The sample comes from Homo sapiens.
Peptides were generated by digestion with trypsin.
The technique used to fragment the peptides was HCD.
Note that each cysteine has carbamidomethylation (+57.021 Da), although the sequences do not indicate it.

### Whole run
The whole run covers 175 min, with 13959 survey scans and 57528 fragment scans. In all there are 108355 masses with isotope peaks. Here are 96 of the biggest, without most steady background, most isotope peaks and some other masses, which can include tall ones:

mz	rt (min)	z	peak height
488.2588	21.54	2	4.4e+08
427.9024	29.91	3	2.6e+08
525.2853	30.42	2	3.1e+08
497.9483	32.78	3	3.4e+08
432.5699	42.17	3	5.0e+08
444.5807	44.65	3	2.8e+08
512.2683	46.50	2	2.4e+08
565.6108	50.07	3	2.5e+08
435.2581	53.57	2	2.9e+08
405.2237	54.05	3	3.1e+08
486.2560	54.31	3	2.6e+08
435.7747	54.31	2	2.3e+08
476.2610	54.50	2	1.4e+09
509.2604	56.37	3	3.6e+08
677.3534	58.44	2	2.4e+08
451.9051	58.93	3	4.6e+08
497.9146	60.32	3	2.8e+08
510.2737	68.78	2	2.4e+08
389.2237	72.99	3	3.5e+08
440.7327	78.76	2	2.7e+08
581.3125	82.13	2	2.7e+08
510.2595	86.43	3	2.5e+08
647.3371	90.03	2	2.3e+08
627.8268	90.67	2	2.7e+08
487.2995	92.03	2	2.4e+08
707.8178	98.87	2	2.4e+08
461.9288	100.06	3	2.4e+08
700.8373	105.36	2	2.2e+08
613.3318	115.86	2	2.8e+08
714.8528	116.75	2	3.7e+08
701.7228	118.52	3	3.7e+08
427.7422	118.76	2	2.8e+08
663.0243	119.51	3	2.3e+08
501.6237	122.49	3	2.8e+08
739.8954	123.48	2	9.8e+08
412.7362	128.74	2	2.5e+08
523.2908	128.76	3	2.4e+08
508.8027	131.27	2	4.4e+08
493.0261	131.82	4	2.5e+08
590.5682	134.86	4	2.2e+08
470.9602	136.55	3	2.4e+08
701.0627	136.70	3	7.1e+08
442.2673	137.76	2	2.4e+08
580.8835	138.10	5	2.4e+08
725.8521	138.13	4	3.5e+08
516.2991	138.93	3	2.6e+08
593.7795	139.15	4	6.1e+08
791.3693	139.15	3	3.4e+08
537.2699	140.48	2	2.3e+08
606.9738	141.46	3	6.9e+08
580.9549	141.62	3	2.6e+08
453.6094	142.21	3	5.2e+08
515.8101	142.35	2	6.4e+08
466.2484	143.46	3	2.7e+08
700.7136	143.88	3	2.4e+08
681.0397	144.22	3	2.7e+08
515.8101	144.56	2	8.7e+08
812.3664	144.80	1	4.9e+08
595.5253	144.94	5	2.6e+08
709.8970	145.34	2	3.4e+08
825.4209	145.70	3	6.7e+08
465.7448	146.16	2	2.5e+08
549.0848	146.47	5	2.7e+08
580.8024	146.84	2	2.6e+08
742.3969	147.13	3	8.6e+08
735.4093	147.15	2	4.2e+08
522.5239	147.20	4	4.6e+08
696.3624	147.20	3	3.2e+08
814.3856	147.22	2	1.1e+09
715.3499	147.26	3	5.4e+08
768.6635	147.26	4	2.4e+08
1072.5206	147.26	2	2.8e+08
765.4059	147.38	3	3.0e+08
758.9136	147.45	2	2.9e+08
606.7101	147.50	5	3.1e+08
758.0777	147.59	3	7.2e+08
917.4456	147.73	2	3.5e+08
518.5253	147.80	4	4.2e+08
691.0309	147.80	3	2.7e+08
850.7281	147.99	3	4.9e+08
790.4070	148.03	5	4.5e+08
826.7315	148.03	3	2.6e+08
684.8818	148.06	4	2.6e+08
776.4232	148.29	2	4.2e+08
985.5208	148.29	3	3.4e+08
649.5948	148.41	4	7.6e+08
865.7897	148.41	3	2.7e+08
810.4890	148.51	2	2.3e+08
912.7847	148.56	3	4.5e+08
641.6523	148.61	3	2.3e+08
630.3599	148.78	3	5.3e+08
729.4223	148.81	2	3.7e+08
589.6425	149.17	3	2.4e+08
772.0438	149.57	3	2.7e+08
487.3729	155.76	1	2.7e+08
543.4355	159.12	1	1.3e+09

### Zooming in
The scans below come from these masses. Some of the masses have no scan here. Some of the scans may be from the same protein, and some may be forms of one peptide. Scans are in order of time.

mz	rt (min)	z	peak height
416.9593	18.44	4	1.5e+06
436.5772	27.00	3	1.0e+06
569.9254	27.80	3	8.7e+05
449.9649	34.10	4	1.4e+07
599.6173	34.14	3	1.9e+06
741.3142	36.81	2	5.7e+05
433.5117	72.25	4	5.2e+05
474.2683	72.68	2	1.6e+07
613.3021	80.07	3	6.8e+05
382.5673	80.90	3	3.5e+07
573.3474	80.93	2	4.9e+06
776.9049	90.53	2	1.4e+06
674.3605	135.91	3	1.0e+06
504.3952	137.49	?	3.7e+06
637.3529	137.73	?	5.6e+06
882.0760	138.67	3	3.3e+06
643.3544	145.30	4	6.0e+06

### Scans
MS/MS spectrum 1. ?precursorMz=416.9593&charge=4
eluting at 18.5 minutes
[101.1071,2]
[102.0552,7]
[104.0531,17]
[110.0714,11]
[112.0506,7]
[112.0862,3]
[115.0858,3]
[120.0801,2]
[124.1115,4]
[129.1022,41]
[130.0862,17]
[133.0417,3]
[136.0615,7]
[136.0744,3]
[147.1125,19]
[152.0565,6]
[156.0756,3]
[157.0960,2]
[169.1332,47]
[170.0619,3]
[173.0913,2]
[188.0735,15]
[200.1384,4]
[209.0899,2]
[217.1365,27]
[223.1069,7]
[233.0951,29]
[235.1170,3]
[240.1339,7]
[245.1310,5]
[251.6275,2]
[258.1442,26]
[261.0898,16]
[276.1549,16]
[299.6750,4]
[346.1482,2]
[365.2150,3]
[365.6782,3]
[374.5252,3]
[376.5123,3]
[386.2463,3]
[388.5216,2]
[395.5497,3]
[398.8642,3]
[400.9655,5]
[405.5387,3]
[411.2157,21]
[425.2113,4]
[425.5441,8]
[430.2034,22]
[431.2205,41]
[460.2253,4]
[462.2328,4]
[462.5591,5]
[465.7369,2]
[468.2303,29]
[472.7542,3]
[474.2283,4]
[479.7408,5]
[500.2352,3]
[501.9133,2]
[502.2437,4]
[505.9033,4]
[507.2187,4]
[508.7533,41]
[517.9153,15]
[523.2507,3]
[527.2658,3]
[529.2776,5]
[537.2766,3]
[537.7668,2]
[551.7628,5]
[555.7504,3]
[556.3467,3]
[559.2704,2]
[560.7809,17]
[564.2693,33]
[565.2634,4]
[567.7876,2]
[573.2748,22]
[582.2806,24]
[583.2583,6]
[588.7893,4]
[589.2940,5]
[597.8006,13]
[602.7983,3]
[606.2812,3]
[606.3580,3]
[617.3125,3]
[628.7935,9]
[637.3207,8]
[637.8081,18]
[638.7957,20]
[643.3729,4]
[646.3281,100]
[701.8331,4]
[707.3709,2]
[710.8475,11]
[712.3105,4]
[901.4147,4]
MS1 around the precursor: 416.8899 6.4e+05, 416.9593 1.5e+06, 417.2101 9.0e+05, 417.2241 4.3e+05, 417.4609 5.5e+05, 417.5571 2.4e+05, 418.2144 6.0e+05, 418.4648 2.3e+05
Putative IDs: {"LMEPHRPERQDEK": "99%"}
Source protein: Protein phosphatase 1F (PPM1F, P49593)
Fragment assignments: Imm-K = 101.1071 | Imm-E = 102.0552 | Imm-M = 104.0531 | Imm-H = 110.0714 | Imm-R-NH3 = 112.0862 | y1-H2O = 129.1022 | y1-NH3 = 130.0862 | y1 = 147.1125 | a2 = 217.1365 | b2 = 245.1310 | y2-H2O = 258.1442 | y2 = 276.1549 | y9^3 = 398.8642 | b7^2 = 431.2205 | y11^3 = 474.2283 | y12^3 = 517.9153 | y8^2 = 529.2776 | y9-H2O^2 = 588.7893 | y9-NH3^2 = 589.2940 | y9^2 = 597.8006 | int(PHRPE) = 617.3125 | y10-H2O^2 = 637.3207 | y10-NH3^2 = 637.8081 | y10^2 = 646.3281 | y11-H2O^2 = 701.8331 | y11^2 = 710.8475

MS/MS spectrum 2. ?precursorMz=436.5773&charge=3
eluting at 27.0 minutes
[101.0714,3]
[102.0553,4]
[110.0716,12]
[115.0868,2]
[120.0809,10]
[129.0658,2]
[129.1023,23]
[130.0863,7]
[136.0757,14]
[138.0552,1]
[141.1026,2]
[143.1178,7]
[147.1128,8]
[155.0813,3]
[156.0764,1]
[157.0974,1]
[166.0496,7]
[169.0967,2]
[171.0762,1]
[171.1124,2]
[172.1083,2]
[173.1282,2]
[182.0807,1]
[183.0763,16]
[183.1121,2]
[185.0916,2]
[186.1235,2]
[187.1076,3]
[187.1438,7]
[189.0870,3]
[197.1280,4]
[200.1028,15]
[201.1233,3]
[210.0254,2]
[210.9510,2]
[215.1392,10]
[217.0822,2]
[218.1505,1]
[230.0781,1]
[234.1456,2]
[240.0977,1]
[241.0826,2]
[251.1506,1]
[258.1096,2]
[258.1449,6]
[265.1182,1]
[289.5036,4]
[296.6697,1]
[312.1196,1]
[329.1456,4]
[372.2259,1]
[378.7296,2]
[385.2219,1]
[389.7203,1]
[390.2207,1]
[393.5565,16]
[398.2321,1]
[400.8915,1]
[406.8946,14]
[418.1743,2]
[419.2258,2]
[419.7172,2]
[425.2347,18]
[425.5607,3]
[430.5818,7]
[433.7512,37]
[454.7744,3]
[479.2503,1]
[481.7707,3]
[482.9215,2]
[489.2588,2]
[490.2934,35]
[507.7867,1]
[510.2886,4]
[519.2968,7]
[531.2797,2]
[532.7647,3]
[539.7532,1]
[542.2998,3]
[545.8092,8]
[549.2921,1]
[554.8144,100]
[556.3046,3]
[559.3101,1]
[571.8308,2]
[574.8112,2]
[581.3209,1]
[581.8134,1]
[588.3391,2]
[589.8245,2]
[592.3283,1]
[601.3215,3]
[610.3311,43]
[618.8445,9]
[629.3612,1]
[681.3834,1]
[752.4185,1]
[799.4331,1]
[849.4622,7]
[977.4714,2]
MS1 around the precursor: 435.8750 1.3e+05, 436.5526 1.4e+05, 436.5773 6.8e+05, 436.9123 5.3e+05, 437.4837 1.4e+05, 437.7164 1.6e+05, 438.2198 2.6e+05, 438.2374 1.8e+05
Putative IDs: {"AQELPARAGRPAA": "99%"}
Source protein: Rho GTPase-activating protein 39 (ARHGAP39, Q9C0H5)
Fragment assignments: Imm-Q = 101.0714 | Imm-E = 102.0553 | int(AG) = 129.0658 | int(PA-CO) = 141.1026 | int(PA) = 169.0967 | a2 = 172.1083 | b2-NH3 = 183.0763 | b2 = 200.1028 | int(QE-H2O) = 240.0977 | int(QE) = 258.1096 | y3 = 258.1449 | b3-NH3 = 312.1196 | b3 = 329.1456 | y8^2 = 385.2219 | y9-NH3^2 = 425.2347 | y9^2 = 433.7512 | y10^2 = 490.2934 | y6 = 542.2998 | y11-H2O^2 = 545.8092 | y11^2 = 554.8144 | b12-NH3^2 = 601.3215 | y12^2 = 618.8445 | y7-NH3 = 681.3834 | y8-NH3 = 752.4185 | y9-NH3 = 849.4622

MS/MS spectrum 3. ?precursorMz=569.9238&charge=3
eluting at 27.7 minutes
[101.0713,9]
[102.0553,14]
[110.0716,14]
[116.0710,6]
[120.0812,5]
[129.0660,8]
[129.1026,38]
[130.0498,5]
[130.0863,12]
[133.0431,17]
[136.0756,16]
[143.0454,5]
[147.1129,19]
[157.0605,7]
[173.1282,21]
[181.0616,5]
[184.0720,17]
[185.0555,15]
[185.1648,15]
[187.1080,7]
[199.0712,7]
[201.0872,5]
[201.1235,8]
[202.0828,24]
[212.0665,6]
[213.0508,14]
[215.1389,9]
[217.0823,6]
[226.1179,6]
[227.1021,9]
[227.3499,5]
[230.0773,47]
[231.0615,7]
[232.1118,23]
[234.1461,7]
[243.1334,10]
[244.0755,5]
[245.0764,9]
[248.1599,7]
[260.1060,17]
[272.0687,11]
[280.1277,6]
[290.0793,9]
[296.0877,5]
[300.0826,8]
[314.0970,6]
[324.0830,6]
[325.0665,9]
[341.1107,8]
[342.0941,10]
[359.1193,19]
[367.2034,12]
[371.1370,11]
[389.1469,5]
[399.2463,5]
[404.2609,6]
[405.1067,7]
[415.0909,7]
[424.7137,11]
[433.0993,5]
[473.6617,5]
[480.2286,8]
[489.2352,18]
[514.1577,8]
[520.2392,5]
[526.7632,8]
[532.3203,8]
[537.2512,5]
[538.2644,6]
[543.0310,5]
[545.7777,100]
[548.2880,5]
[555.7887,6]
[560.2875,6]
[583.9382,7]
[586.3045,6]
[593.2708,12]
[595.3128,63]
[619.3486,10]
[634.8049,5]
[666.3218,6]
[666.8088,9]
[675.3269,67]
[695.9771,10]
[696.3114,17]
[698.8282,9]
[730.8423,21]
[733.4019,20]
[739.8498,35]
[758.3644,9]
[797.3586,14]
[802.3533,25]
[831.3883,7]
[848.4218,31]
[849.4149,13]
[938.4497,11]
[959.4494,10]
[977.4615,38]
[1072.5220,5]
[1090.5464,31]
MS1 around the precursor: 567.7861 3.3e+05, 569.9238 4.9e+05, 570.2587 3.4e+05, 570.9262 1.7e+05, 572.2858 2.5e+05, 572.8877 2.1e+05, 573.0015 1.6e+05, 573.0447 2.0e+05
Putative IDs: {"NDECVLEDNSQRTK": "99%"}
Source protein: Microtubule-actin cross-linking factor 1, isoforms 1/2/3/4/5 (MACF1, Q9UPN3)
Fragment assignments: Imm-Q = 101.0713 | Imm-E = 102.0553 | y2-NH3^2 = 116.0710 | y1-H2O = 129.1026 | y1-NH3 = 130.0863 | Imm-C(cam) = 133.0431 | y1 = 147.1129 | a2 = 202.0828 | b2-H2O = 212.0665 | b2-NH3 = 213.0508 | int(LE-CO) = 215.1389 | int(DE-CO) = 217.0823 | b2 = 230.0773 | int(CV-CO) = 232.1118 | int(LE) = 243.1334 | int(DE) = 245.0764 | y2 = 248.1599 | int(CV) = 260.1060 | int(EC-H2O) = 272.0687 | int(EC) = 290.0793 | b3-H2O = 341.1107 | b3-NH3 = 342.0941 | b3 = 359.1193 | y6^2 = 367.2034 | int(ECV-H2O) = 371.1370 | int(ECV) = 389.1469 | y3 = 404.2609 | int(DEC) = 405.1067 | y7^2 = 424.7137 | y8-H2O^2 = 480.2286 | y8^2 = 489.2352 | y4 = 532.3203 | y9^2 = 545.7777 | y10-H2O^2 = 586.3045 | y10^2 = 595.3128 | y5 = 619.3486 | y11-H2O^2 = 666.3218 | y11-NH3^2 = 666.8088 | y11^2 = 675.3269 | y12-H2O^2 = 730.8423 | y6 = 733.4019 | y12^2 = 739.8498 | y13^2 = 797.3586 | y7-NH3 = 831.3883 | y7 = 848.4218 | y8-H2O = 959.4494 | y8 = 977.4615 | y9 = 1090.5464

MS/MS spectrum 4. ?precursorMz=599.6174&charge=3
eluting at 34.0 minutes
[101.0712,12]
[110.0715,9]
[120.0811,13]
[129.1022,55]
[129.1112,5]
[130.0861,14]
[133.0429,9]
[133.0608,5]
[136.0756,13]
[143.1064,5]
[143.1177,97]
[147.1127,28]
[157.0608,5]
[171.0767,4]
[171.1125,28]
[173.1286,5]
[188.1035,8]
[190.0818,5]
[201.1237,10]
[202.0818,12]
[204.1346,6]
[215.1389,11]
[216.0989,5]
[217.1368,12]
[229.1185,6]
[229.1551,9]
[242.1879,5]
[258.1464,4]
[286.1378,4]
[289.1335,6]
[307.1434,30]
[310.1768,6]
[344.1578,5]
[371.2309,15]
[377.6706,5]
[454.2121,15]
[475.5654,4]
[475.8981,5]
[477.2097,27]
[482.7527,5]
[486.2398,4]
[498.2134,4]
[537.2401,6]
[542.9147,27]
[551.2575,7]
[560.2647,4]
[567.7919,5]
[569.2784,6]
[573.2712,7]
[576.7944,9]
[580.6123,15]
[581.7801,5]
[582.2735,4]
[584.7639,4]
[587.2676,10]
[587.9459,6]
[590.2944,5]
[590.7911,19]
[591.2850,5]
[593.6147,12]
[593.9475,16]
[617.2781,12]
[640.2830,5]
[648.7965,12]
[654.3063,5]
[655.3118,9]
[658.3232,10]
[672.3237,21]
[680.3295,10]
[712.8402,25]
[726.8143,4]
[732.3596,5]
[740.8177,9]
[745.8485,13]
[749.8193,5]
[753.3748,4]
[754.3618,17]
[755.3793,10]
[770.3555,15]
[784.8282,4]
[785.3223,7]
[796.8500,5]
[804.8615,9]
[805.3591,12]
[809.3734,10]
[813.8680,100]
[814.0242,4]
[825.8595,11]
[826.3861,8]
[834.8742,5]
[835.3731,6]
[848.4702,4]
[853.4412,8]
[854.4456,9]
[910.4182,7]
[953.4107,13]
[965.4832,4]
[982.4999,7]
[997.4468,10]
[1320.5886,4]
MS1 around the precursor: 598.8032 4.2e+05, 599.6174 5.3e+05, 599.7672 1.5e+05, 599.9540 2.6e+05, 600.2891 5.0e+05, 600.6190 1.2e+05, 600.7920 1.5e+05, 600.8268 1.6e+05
Putative IDs: {"GLSDKQREEHYFCK": "99%"}
Source protein: ADP-ribose glycohydrolase MACROD1 (MACROD1, Q9BQ69)
Fragment assignments: Imm-Q = 101.0712 | Imm-H = 110.0715 | Imm-F = 120.0811 | y1-H2O = 129.1022 | y1-NH3 = 130.0861 | Imm-C(cam) = 133.0429 | Imm-Y = 136.0756 | a2 = 143.1177 | y1 = 147.1127 | b2 = 171.1125 | int(LS-CO) = 173.1286 | int(LS) = 201.1237 | b3 = 258.1464 | y2-H2O = 289.1335 | y2 = 307.1434 | y5^2 = 377.6706 | y3 = 454.2121 | y12^3 = 542.9147 | y13^3 = 580.6123 | b10-H2O^2 = 581.7801 | b10-NH3^2 = 582.2735 | y8^2 = 584.7639 | b10^2 = 590.7911 | p-H2O^3 = 593.6147 | p-NH3^3 = 593.9475 | y4 = 617.2781 | y9-NH3^2 = 640.2830 | y9^2 = 648.7965 | b11^2 = 672.3237 | y10^2 = 712.8402 | b12^2 = 745.8485 | y11^2 = 770.3555 | y12-H2O^2 = 804.8615 | y12-NH3^2 = 805.3591 | y12^2 = 813.8680 | b13^2 = 825.8595

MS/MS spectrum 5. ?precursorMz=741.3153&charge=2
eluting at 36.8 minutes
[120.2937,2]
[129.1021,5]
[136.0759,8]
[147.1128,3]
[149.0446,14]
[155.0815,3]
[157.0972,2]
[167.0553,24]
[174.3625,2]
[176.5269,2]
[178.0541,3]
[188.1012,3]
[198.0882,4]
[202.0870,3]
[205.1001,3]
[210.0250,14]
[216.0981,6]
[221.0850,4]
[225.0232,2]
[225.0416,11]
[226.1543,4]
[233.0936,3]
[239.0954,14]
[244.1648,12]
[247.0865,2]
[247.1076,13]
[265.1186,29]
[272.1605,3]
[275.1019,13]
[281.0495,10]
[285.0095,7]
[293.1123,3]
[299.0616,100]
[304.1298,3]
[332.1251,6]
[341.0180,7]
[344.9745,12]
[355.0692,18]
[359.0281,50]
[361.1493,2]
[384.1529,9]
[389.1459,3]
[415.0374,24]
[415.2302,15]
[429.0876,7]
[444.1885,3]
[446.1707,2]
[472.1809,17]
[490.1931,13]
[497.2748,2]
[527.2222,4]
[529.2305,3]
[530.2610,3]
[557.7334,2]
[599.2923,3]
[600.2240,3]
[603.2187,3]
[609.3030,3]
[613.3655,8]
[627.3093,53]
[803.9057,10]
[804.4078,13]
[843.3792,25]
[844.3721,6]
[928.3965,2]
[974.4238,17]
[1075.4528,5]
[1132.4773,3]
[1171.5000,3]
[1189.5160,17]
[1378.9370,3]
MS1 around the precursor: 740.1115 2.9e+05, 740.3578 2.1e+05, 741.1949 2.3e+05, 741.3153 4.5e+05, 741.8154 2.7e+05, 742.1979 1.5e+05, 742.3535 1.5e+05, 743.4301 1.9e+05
Putative IDs: {"EYGGTMTDPDGNPK": "99%"}
Source protein: SEC14-like protein 2 (SEC14L2, O76054)
Fragment assignments: y1-H2O = 129.1021 | Imm-Y = 136.0759 | y1 = 147.1128 | int(GGT-H2O) = 198.0882 | int(GGT) = 216.0981 | y2-H2O = 226.1543 | y2 = 244.1648 | a2 = 265.1186 | b2-H2O = 275.1019 | b2 = 293.1123 | b3-H2O = 332.1251 | int(PDGN) = 384.1529 | b4-H2O = 389.1459 | y4 = 415.2302 | b5-H2O = 490.1931 | y10-H2O^2 = 529.2305 | y5 = 530.2610 | y6-H2O = 609.3030 | y6 = 627.3093 | y8 = 843.3792 | y9 = 974.4238 | y12-H2O = 1171.5000 | y12 = 1189.5160

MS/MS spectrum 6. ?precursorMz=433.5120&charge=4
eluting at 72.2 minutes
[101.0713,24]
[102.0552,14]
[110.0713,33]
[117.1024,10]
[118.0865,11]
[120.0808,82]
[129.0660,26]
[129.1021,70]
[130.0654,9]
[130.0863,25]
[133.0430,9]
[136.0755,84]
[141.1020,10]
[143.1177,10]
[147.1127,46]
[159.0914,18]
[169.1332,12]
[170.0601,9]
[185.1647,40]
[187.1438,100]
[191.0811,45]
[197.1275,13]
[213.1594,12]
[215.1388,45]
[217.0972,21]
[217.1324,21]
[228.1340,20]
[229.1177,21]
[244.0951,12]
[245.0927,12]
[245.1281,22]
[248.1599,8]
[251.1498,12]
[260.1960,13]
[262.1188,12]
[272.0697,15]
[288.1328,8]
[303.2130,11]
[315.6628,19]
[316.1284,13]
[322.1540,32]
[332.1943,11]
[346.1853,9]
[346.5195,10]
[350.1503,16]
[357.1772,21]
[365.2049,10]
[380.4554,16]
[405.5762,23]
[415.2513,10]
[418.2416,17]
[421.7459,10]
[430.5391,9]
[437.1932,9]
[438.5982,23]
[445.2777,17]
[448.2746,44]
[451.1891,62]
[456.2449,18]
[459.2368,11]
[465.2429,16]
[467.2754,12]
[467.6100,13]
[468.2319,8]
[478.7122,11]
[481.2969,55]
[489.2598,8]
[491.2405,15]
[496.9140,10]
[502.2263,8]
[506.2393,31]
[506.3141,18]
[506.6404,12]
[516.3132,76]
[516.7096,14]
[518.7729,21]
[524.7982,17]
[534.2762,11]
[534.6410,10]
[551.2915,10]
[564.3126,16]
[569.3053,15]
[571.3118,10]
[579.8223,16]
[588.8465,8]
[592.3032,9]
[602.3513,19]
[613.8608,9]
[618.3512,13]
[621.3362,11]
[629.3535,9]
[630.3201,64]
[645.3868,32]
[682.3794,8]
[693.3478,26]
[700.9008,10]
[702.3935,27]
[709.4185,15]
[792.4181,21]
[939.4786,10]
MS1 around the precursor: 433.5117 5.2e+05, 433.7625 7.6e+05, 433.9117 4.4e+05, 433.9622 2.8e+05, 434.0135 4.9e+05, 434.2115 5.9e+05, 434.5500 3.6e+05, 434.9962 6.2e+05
Putative IDs: {"TIVQLKPRSPDHVLK": "99%"}
Source protein: Microtubule-actin cross-linking factor 1, isoforms 1/2/3/4/5 (MACF1, Q9UPN3)
Fragment assignments: Imm-Q = 101.0713 | Imm-H = 110.0713 | y1-H2O = 129.1021 | y1-NH3 = 130.0863 | y1 = 147.1127 | a2 = 187.1438 | b2-H2O = 197.1275 | b2 = 215.1388 | y2 = 260.1960 | y9^2 = 524.7982 | y10^2 = 588.8465 | y11^2 = 645.3868 | y12-NH3^2 = 700.9008 | y12^2 = 709.4185
Looks chimeric with: FNPFVTSDRSK [z=3] - b2 = 262.1188 | b4 = 506.2393 | y5 = 592.3032 | y6 = 693.3478 | y7 = 792.4181

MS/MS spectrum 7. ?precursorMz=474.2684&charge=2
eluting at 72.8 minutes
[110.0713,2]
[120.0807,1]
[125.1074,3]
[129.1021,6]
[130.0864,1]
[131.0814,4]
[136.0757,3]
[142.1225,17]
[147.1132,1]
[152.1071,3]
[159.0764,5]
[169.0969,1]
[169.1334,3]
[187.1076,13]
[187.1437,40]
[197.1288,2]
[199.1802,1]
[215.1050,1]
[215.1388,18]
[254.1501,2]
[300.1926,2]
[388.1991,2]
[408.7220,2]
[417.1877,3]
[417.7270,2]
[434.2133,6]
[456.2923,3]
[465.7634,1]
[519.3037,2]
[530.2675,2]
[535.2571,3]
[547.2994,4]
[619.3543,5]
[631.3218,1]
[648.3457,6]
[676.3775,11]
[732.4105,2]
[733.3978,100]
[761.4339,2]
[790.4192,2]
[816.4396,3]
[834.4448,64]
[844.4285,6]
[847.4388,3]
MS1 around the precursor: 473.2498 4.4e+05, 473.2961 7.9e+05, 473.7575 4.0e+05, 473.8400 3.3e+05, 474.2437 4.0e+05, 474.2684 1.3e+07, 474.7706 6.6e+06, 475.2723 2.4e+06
Putative IDs: {"ITGGYRLPA": "99%"}
Source protein: ADP-ribose glycohydrolase MACROD1 (MACROD1, Q9BQ69)
Fragment assignments: int(TG-CO) = 131.0814 | Imm-Y = 136.0757 | int(TG) = 159.0764 | y2-H2O = 169.0969 | y2 = 187.1076 | a2 = 187.1437 | b2-H2O = 197.1288 | b2 = 215.1388 | b3-H2O = 254.1501 | y3 = 300.1926 | y8-H2O^2 = 408.7220 | y8^2 = 417.7270 | int(GGYR) = 434.2133 | y4 = 456.2923 | y5 = 619.3543 | b6-NH3 = 631.3218 | b6 = 648.3457 | y6 = 676.3775 | y7 = 733.3978 | b7 = 761.4339 | y8-H2O = 816.4396 | y8 = 834.4448

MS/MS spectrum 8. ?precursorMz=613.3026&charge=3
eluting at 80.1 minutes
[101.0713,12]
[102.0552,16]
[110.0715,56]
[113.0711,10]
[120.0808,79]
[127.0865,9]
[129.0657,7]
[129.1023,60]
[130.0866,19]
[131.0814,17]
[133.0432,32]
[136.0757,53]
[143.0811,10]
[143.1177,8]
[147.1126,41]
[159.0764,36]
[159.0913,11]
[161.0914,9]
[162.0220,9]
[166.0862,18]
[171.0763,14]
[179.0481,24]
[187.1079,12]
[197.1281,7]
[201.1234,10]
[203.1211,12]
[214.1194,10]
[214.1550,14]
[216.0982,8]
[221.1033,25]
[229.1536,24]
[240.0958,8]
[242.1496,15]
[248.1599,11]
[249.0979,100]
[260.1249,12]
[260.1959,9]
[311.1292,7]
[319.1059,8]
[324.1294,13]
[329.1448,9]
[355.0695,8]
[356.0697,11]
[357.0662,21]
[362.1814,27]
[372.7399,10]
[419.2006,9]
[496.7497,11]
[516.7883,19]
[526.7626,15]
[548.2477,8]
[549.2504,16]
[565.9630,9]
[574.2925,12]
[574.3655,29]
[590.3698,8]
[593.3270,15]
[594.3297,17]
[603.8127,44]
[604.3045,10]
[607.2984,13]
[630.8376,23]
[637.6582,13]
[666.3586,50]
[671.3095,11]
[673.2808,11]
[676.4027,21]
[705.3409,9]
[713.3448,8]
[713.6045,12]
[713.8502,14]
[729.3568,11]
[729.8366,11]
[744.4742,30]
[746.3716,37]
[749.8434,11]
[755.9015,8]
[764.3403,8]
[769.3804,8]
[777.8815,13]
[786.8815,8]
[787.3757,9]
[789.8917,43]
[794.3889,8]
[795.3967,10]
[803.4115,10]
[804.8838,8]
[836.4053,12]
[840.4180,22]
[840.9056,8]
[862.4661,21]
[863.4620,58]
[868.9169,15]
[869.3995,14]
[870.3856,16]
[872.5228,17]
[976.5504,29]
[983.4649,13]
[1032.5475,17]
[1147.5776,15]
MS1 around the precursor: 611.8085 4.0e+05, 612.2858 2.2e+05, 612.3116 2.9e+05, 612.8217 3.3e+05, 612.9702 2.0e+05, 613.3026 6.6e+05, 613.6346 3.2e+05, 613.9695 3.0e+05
Putative IDs: {"TGTSCALDCGAGIGRITK": "99%"}
Source protein: N-terminal Xaa-Pro-Lys N-methyltransferase 1 (NTMT1, Q9BV86)
Fragment assignments: y1-H2O = 129.1023 | y1-NH3 = 130.0866 | a2 = 131.0814 | Imm-C(cam) = 133.0432 | y1 = 147.1126 | b2 = 159.0764 | int(AGI) = 242.1496 | y2 = 248.1599 | b3 = 260.1249 | int(SCA) = 319.1059 | b4-H2O = 329.1448 | y7^2 = 372.7399 | y10^2 = 516.7883 | y11^2 = 574.2925 | y5 = 574.3655 | p-H2O^3 = 607.2984 | y12^2 = 630.8376 | y13^2 = 666.3586 | y7 = 744.4742 | y14^2 = 746.3716 | b16-H2O^2 = 786.8815 | y15^2 = 789.8917 | y16^2 = 840.4180 | y17^2 = 868.9169 | y9 = 872.5228 | y10 = 1032.5475 | y11 = 1147.5776

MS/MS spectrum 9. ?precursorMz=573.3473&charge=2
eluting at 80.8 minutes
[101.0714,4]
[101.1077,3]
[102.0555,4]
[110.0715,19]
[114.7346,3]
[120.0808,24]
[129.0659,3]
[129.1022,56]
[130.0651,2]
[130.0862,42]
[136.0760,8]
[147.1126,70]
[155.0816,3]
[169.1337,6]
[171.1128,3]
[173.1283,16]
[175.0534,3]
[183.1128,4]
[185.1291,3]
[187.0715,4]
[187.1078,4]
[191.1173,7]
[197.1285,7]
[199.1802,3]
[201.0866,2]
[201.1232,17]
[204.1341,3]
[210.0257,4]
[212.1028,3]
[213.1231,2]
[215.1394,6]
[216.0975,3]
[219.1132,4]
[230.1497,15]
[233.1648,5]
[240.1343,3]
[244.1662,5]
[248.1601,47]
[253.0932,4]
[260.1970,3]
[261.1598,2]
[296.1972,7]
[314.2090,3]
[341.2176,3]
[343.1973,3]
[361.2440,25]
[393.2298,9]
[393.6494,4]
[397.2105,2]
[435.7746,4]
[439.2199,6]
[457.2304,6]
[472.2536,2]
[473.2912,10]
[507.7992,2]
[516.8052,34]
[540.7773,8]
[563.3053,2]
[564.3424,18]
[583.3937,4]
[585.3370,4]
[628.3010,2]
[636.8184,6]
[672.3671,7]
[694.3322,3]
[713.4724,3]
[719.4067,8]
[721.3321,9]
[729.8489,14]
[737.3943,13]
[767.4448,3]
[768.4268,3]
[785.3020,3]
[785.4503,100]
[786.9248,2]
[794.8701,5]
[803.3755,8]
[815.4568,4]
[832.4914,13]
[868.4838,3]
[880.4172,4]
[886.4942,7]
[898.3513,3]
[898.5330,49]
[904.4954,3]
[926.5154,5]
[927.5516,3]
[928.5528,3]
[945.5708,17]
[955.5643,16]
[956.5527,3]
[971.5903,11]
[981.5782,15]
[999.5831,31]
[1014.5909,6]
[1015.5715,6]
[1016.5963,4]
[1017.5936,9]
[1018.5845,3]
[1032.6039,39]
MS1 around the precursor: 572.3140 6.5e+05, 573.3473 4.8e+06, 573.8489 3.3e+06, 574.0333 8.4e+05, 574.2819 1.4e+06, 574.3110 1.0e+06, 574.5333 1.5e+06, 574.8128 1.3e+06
Putative IDs: {"ISLLRSDITK": "99%"}
Source protein: ADP-ribose glycohydrolase MACROD1 (MACROD1, Q9BQ69)
Fragment assignments: Imm-K = 101.1077 | y1-H2O = 129.1022 | y1-NH3 = 130.0862 | y1 = 147.1126 | a2 = 173.1283 | b2-H2O = 183.1128 | int(IT-H2O) = 197.1285 | b2 = 201.1232 | int(IT) = 215.1394 | y2-H2O = 230.1497 | y2 = 248.1601 | b3-H2O = 296.1972 | b3 = 314.2090 | y3 = 361.2440 | b7^2 = 393.2298 | int(LRSD) = 472.2536 | y8^2 = 473.2912 | y9-H2O^2 = 507.7992 | y9^2 = 516.8052 | y5 = 563.3053 | p-H2O^2 = 564.3424 | b5 = 583.3937 | y6 = 719.4067 | b7-H2O = 767.4448 | b7-NH3 = 768.4268 | b7 = 785.4503 | y7-NH3 = 815.4568 | y7 = 832.4914 | b8 = 898.5330 | y8-NH3 = 928.5528 | y8 = 945.5708 | a9 = 971.5903 | b9-H2O = 981.5782 | b9 = 999.5831 | y9-H2O = 1014.5909 | y9-NH3 = 1015.5715 | y9 = 1032.6039

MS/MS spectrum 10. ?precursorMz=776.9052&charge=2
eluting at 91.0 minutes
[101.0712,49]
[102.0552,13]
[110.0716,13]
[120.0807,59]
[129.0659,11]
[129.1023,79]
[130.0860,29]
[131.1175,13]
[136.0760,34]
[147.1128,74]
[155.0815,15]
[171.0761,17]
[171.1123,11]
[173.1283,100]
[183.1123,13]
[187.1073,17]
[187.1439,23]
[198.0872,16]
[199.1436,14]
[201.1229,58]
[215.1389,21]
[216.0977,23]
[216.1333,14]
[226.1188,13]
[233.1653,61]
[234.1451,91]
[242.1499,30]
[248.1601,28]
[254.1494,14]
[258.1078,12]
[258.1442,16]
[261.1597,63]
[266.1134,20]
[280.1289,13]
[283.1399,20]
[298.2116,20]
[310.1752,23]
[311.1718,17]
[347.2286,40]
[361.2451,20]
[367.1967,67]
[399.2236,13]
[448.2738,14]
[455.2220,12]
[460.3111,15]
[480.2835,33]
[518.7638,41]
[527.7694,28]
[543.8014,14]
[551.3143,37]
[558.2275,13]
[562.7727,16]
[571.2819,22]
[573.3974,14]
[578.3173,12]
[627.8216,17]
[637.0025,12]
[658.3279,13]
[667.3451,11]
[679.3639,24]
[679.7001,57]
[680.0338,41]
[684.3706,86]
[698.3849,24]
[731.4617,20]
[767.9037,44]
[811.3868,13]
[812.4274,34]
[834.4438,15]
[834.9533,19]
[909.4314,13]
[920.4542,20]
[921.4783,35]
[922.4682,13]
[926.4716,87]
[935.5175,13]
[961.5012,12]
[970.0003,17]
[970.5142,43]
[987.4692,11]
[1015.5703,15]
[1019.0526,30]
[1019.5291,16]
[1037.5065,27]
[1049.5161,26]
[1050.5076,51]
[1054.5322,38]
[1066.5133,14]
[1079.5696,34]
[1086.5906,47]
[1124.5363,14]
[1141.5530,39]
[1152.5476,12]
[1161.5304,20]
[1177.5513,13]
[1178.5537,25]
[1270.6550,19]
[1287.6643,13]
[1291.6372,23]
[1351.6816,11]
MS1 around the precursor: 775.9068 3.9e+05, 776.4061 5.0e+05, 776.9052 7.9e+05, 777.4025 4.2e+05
Putative IDs: {"QGPPSPCQQLVLTK": "90%"}
Source protein: Rho GTPase-activating protein 39 (ARHGAP39, Q9C0H5)
Fragment assignments: a1 = 101.0712 | y1-H2O = 129.1023 | y1-NH3 = 130.0860 | y1 = 147.1128 | y2 = 248.1601 | b3-NH3 = 266.1134 | b3 = 283.1399 | y3 = 361.2451 | y4 = 460.3111 | y9^2 = 543.8014 | y5 = 573.3974 | y10-H2O^2 = 578.3173 | y12^2 = 684.3706 | p-H2O^2 = 767.9037 | y9 = 1086.5906

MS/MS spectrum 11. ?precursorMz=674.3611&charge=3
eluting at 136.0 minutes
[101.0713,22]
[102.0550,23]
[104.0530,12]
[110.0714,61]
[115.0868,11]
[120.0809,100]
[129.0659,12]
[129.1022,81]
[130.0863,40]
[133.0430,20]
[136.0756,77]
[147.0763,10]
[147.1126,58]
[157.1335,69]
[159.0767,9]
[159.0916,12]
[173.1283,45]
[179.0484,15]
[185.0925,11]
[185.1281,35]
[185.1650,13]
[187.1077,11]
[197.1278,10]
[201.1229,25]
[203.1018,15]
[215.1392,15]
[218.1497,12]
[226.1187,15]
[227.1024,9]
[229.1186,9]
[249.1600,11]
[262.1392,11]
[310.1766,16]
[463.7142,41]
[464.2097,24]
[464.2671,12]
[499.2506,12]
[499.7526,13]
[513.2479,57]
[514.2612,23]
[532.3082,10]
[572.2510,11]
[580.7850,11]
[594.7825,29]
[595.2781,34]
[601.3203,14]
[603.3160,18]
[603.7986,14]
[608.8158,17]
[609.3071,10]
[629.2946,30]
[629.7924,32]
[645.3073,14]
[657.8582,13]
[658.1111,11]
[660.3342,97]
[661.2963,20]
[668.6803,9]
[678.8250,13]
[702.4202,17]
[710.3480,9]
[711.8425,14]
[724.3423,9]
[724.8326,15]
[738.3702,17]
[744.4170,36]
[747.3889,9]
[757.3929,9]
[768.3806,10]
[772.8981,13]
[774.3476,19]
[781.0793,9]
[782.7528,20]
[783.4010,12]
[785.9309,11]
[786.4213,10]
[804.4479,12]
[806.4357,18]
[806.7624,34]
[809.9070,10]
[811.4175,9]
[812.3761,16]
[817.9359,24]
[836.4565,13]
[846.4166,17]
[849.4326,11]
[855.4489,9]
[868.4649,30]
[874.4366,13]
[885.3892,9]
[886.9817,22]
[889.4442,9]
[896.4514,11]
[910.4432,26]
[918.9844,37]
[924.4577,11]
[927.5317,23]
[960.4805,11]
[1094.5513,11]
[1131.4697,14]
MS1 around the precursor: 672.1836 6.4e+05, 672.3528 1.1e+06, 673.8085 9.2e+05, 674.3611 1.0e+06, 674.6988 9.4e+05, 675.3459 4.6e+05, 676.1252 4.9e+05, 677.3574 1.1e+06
Putative IDs: {"ALTTM[Oxidation]GFRLSPQAVNSIAK": "90%"}
Source protein: Sorcin (SRI, P30626)
Fragment assignments: Imm-Q = 101.0713 | Imm-M = 104.0530 | Imm-F = 120.0809 | y1-H2O = 129.1022 | y1-NH3 = 130.0863 | y1 = 147.1126 | a2 = 157.1335 | b2 = 185.1281 | y2-NH3 = 201.1229 | y2 = 218.1497 | y9^2 = 464.2671 | y5 = 532.3082 | b12^2 = 660.3342 | p-NH3^3 = 668.6803 | y7 = 702.4202 | y14^2 = 744.4170 | y15^2 = 817.9359 | y16-CH4SO^2 = 836.4565 | y16^2 = 868.4649 | y17-CH4SO^2 = 886.9817 | y17^2 = 918.9844 | y9 = 927.5317 | b10 = 1094.5513

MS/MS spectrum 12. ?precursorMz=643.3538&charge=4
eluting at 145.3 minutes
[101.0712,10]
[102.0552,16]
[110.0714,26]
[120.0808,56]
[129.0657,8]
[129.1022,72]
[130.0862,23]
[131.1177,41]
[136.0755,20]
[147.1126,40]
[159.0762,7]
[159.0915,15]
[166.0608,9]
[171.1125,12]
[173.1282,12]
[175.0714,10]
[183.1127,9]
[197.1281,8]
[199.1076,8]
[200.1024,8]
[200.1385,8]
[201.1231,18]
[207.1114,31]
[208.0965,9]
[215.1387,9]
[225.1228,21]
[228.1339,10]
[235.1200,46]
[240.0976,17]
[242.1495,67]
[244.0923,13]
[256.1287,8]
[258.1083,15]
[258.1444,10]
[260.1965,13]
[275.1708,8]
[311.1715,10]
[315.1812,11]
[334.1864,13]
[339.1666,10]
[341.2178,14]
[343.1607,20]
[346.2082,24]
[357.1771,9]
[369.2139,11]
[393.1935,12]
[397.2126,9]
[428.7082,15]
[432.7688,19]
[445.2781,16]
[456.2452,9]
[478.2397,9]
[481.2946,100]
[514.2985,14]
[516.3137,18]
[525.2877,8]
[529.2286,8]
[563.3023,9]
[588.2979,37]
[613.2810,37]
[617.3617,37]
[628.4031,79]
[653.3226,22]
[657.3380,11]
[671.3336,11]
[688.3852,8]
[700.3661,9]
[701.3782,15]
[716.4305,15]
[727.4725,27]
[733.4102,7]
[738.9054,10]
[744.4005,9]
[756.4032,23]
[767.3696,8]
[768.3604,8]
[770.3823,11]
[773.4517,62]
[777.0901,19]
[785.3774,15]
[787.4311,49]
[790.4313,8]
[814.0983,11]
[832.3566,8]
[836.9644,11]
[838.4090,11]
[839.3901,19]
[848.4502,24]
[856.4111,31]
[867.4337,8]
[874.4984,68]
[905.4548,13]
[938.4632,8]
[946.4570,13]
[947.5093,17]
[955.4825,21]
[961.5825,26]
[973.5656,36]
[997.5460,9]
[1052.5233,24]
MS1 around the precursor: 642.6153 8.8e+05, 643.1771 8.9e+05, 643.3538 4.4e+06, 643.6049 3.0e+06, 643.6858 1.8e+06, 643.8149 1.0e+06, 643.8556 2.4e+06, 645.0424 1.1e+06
Putative IDs: {"LQVDQWKVPTGLEDPHVPASLLK": "99%"}
Source protein: Rho GTPase-activating protein 39 (ARHGAP39, Q9C0H5)
Fragment assignments: Imm-Q = 101.0712 | Imm-E = 102.0552 | Imm-H = 110.0714 | y1-H2O = 129.1022 | y1-NH3 = 130.0862 | y1 = 147.1126 | Imm-W = 159.0915 | b2-NH3 = 225.1228 | b2 = 242.1495 | int(PTG) = 256.1287 | y2 = 260.1965 | int(PHV) = 334.1864 | b3 = 341.2178 | int(QVD) = 343.1607 | int(PTGL) = 369.2139 | y8^2 = 432.7688 | b4 = 456.2452 | y9^2 = 481.2946 | y15^3 = 525.2877 | int(PTGLED) = 613.2810 | y6 = 628.4031 | y13^2 = 688.3852 | y7 = 727.4725 | y14^2 = 738.9054 | b6 = 770.3823 | y21^3 = 777.0901 | y15^2 = 787.4311 | y16^2 = 836.9644 | y9 = 961.5825 | b8 = 997.5460

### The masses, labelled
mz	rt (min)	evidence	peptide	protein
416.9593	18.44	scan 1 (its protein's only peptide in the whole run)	LMEPHRPERQDEK	PPM1F (rests on one peptide)
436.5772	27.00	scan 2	AQELPARAGRPAA	ARHGAP39
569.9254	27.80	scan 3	NDECVLEDNSQRTK	MACF1
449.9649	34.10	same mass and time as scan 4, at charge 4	GLSDKQREEHYFCK	MACROD1
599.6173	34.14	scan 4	GLSDKQREEHYFCK	MACROD1
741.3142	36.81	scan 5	EYGGTMTDPDGNPK	SEC14L2
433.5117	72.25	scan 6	TIVQLKPRSPDHVLK	MACF1
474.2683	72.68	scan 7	ITGGYRLPA	MACROD1
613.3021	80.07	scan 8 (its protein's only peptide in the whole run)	TGTSCALDCGAGIGRITK	NTMT1 (rests on one peptide)
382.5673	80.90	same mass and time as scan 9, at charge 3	ISLLRSDITK	MACROD1
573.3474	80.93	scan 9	ISLLRSDITK	MACROD1
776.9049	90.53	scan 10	QGPPSPCQQLVLTK	ARHGAP39
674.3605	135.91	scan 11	ALTTM[Oxidation]GFRLSPQAVNSIAK	SRI
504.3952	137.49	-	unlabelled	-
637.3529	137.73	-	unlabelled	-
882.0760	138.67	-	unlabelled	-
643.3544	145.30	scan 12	LQVDQWKVPTGLEDPHVPASLLK	ARHGAP39

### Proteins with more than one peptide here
- Scans 2, 10 and 12: 3 peptides of Rho GTPase-activating protein 39 (ARHGAP39, Q9C0H5). These scans cover residues 149-161, 362-375 and 945-967 of its 1083 residues.
- Scans 3 and 6: 2 peptides of Microtubule-actin cross-linking factor 1, isoforms 1/2/3/4/5 (MACF1, Q9UPN3). These scans cover residues 854-868 and 889-902 of its 7388 residues.
- Scans 4, 7 and 9: 3 peptides of ADP-ribose glycohydrolase MACROD1 (MACROD1, Q9BQ69). These scans cover residues 104-117, 154-163 and 212-220 of its 325 residues.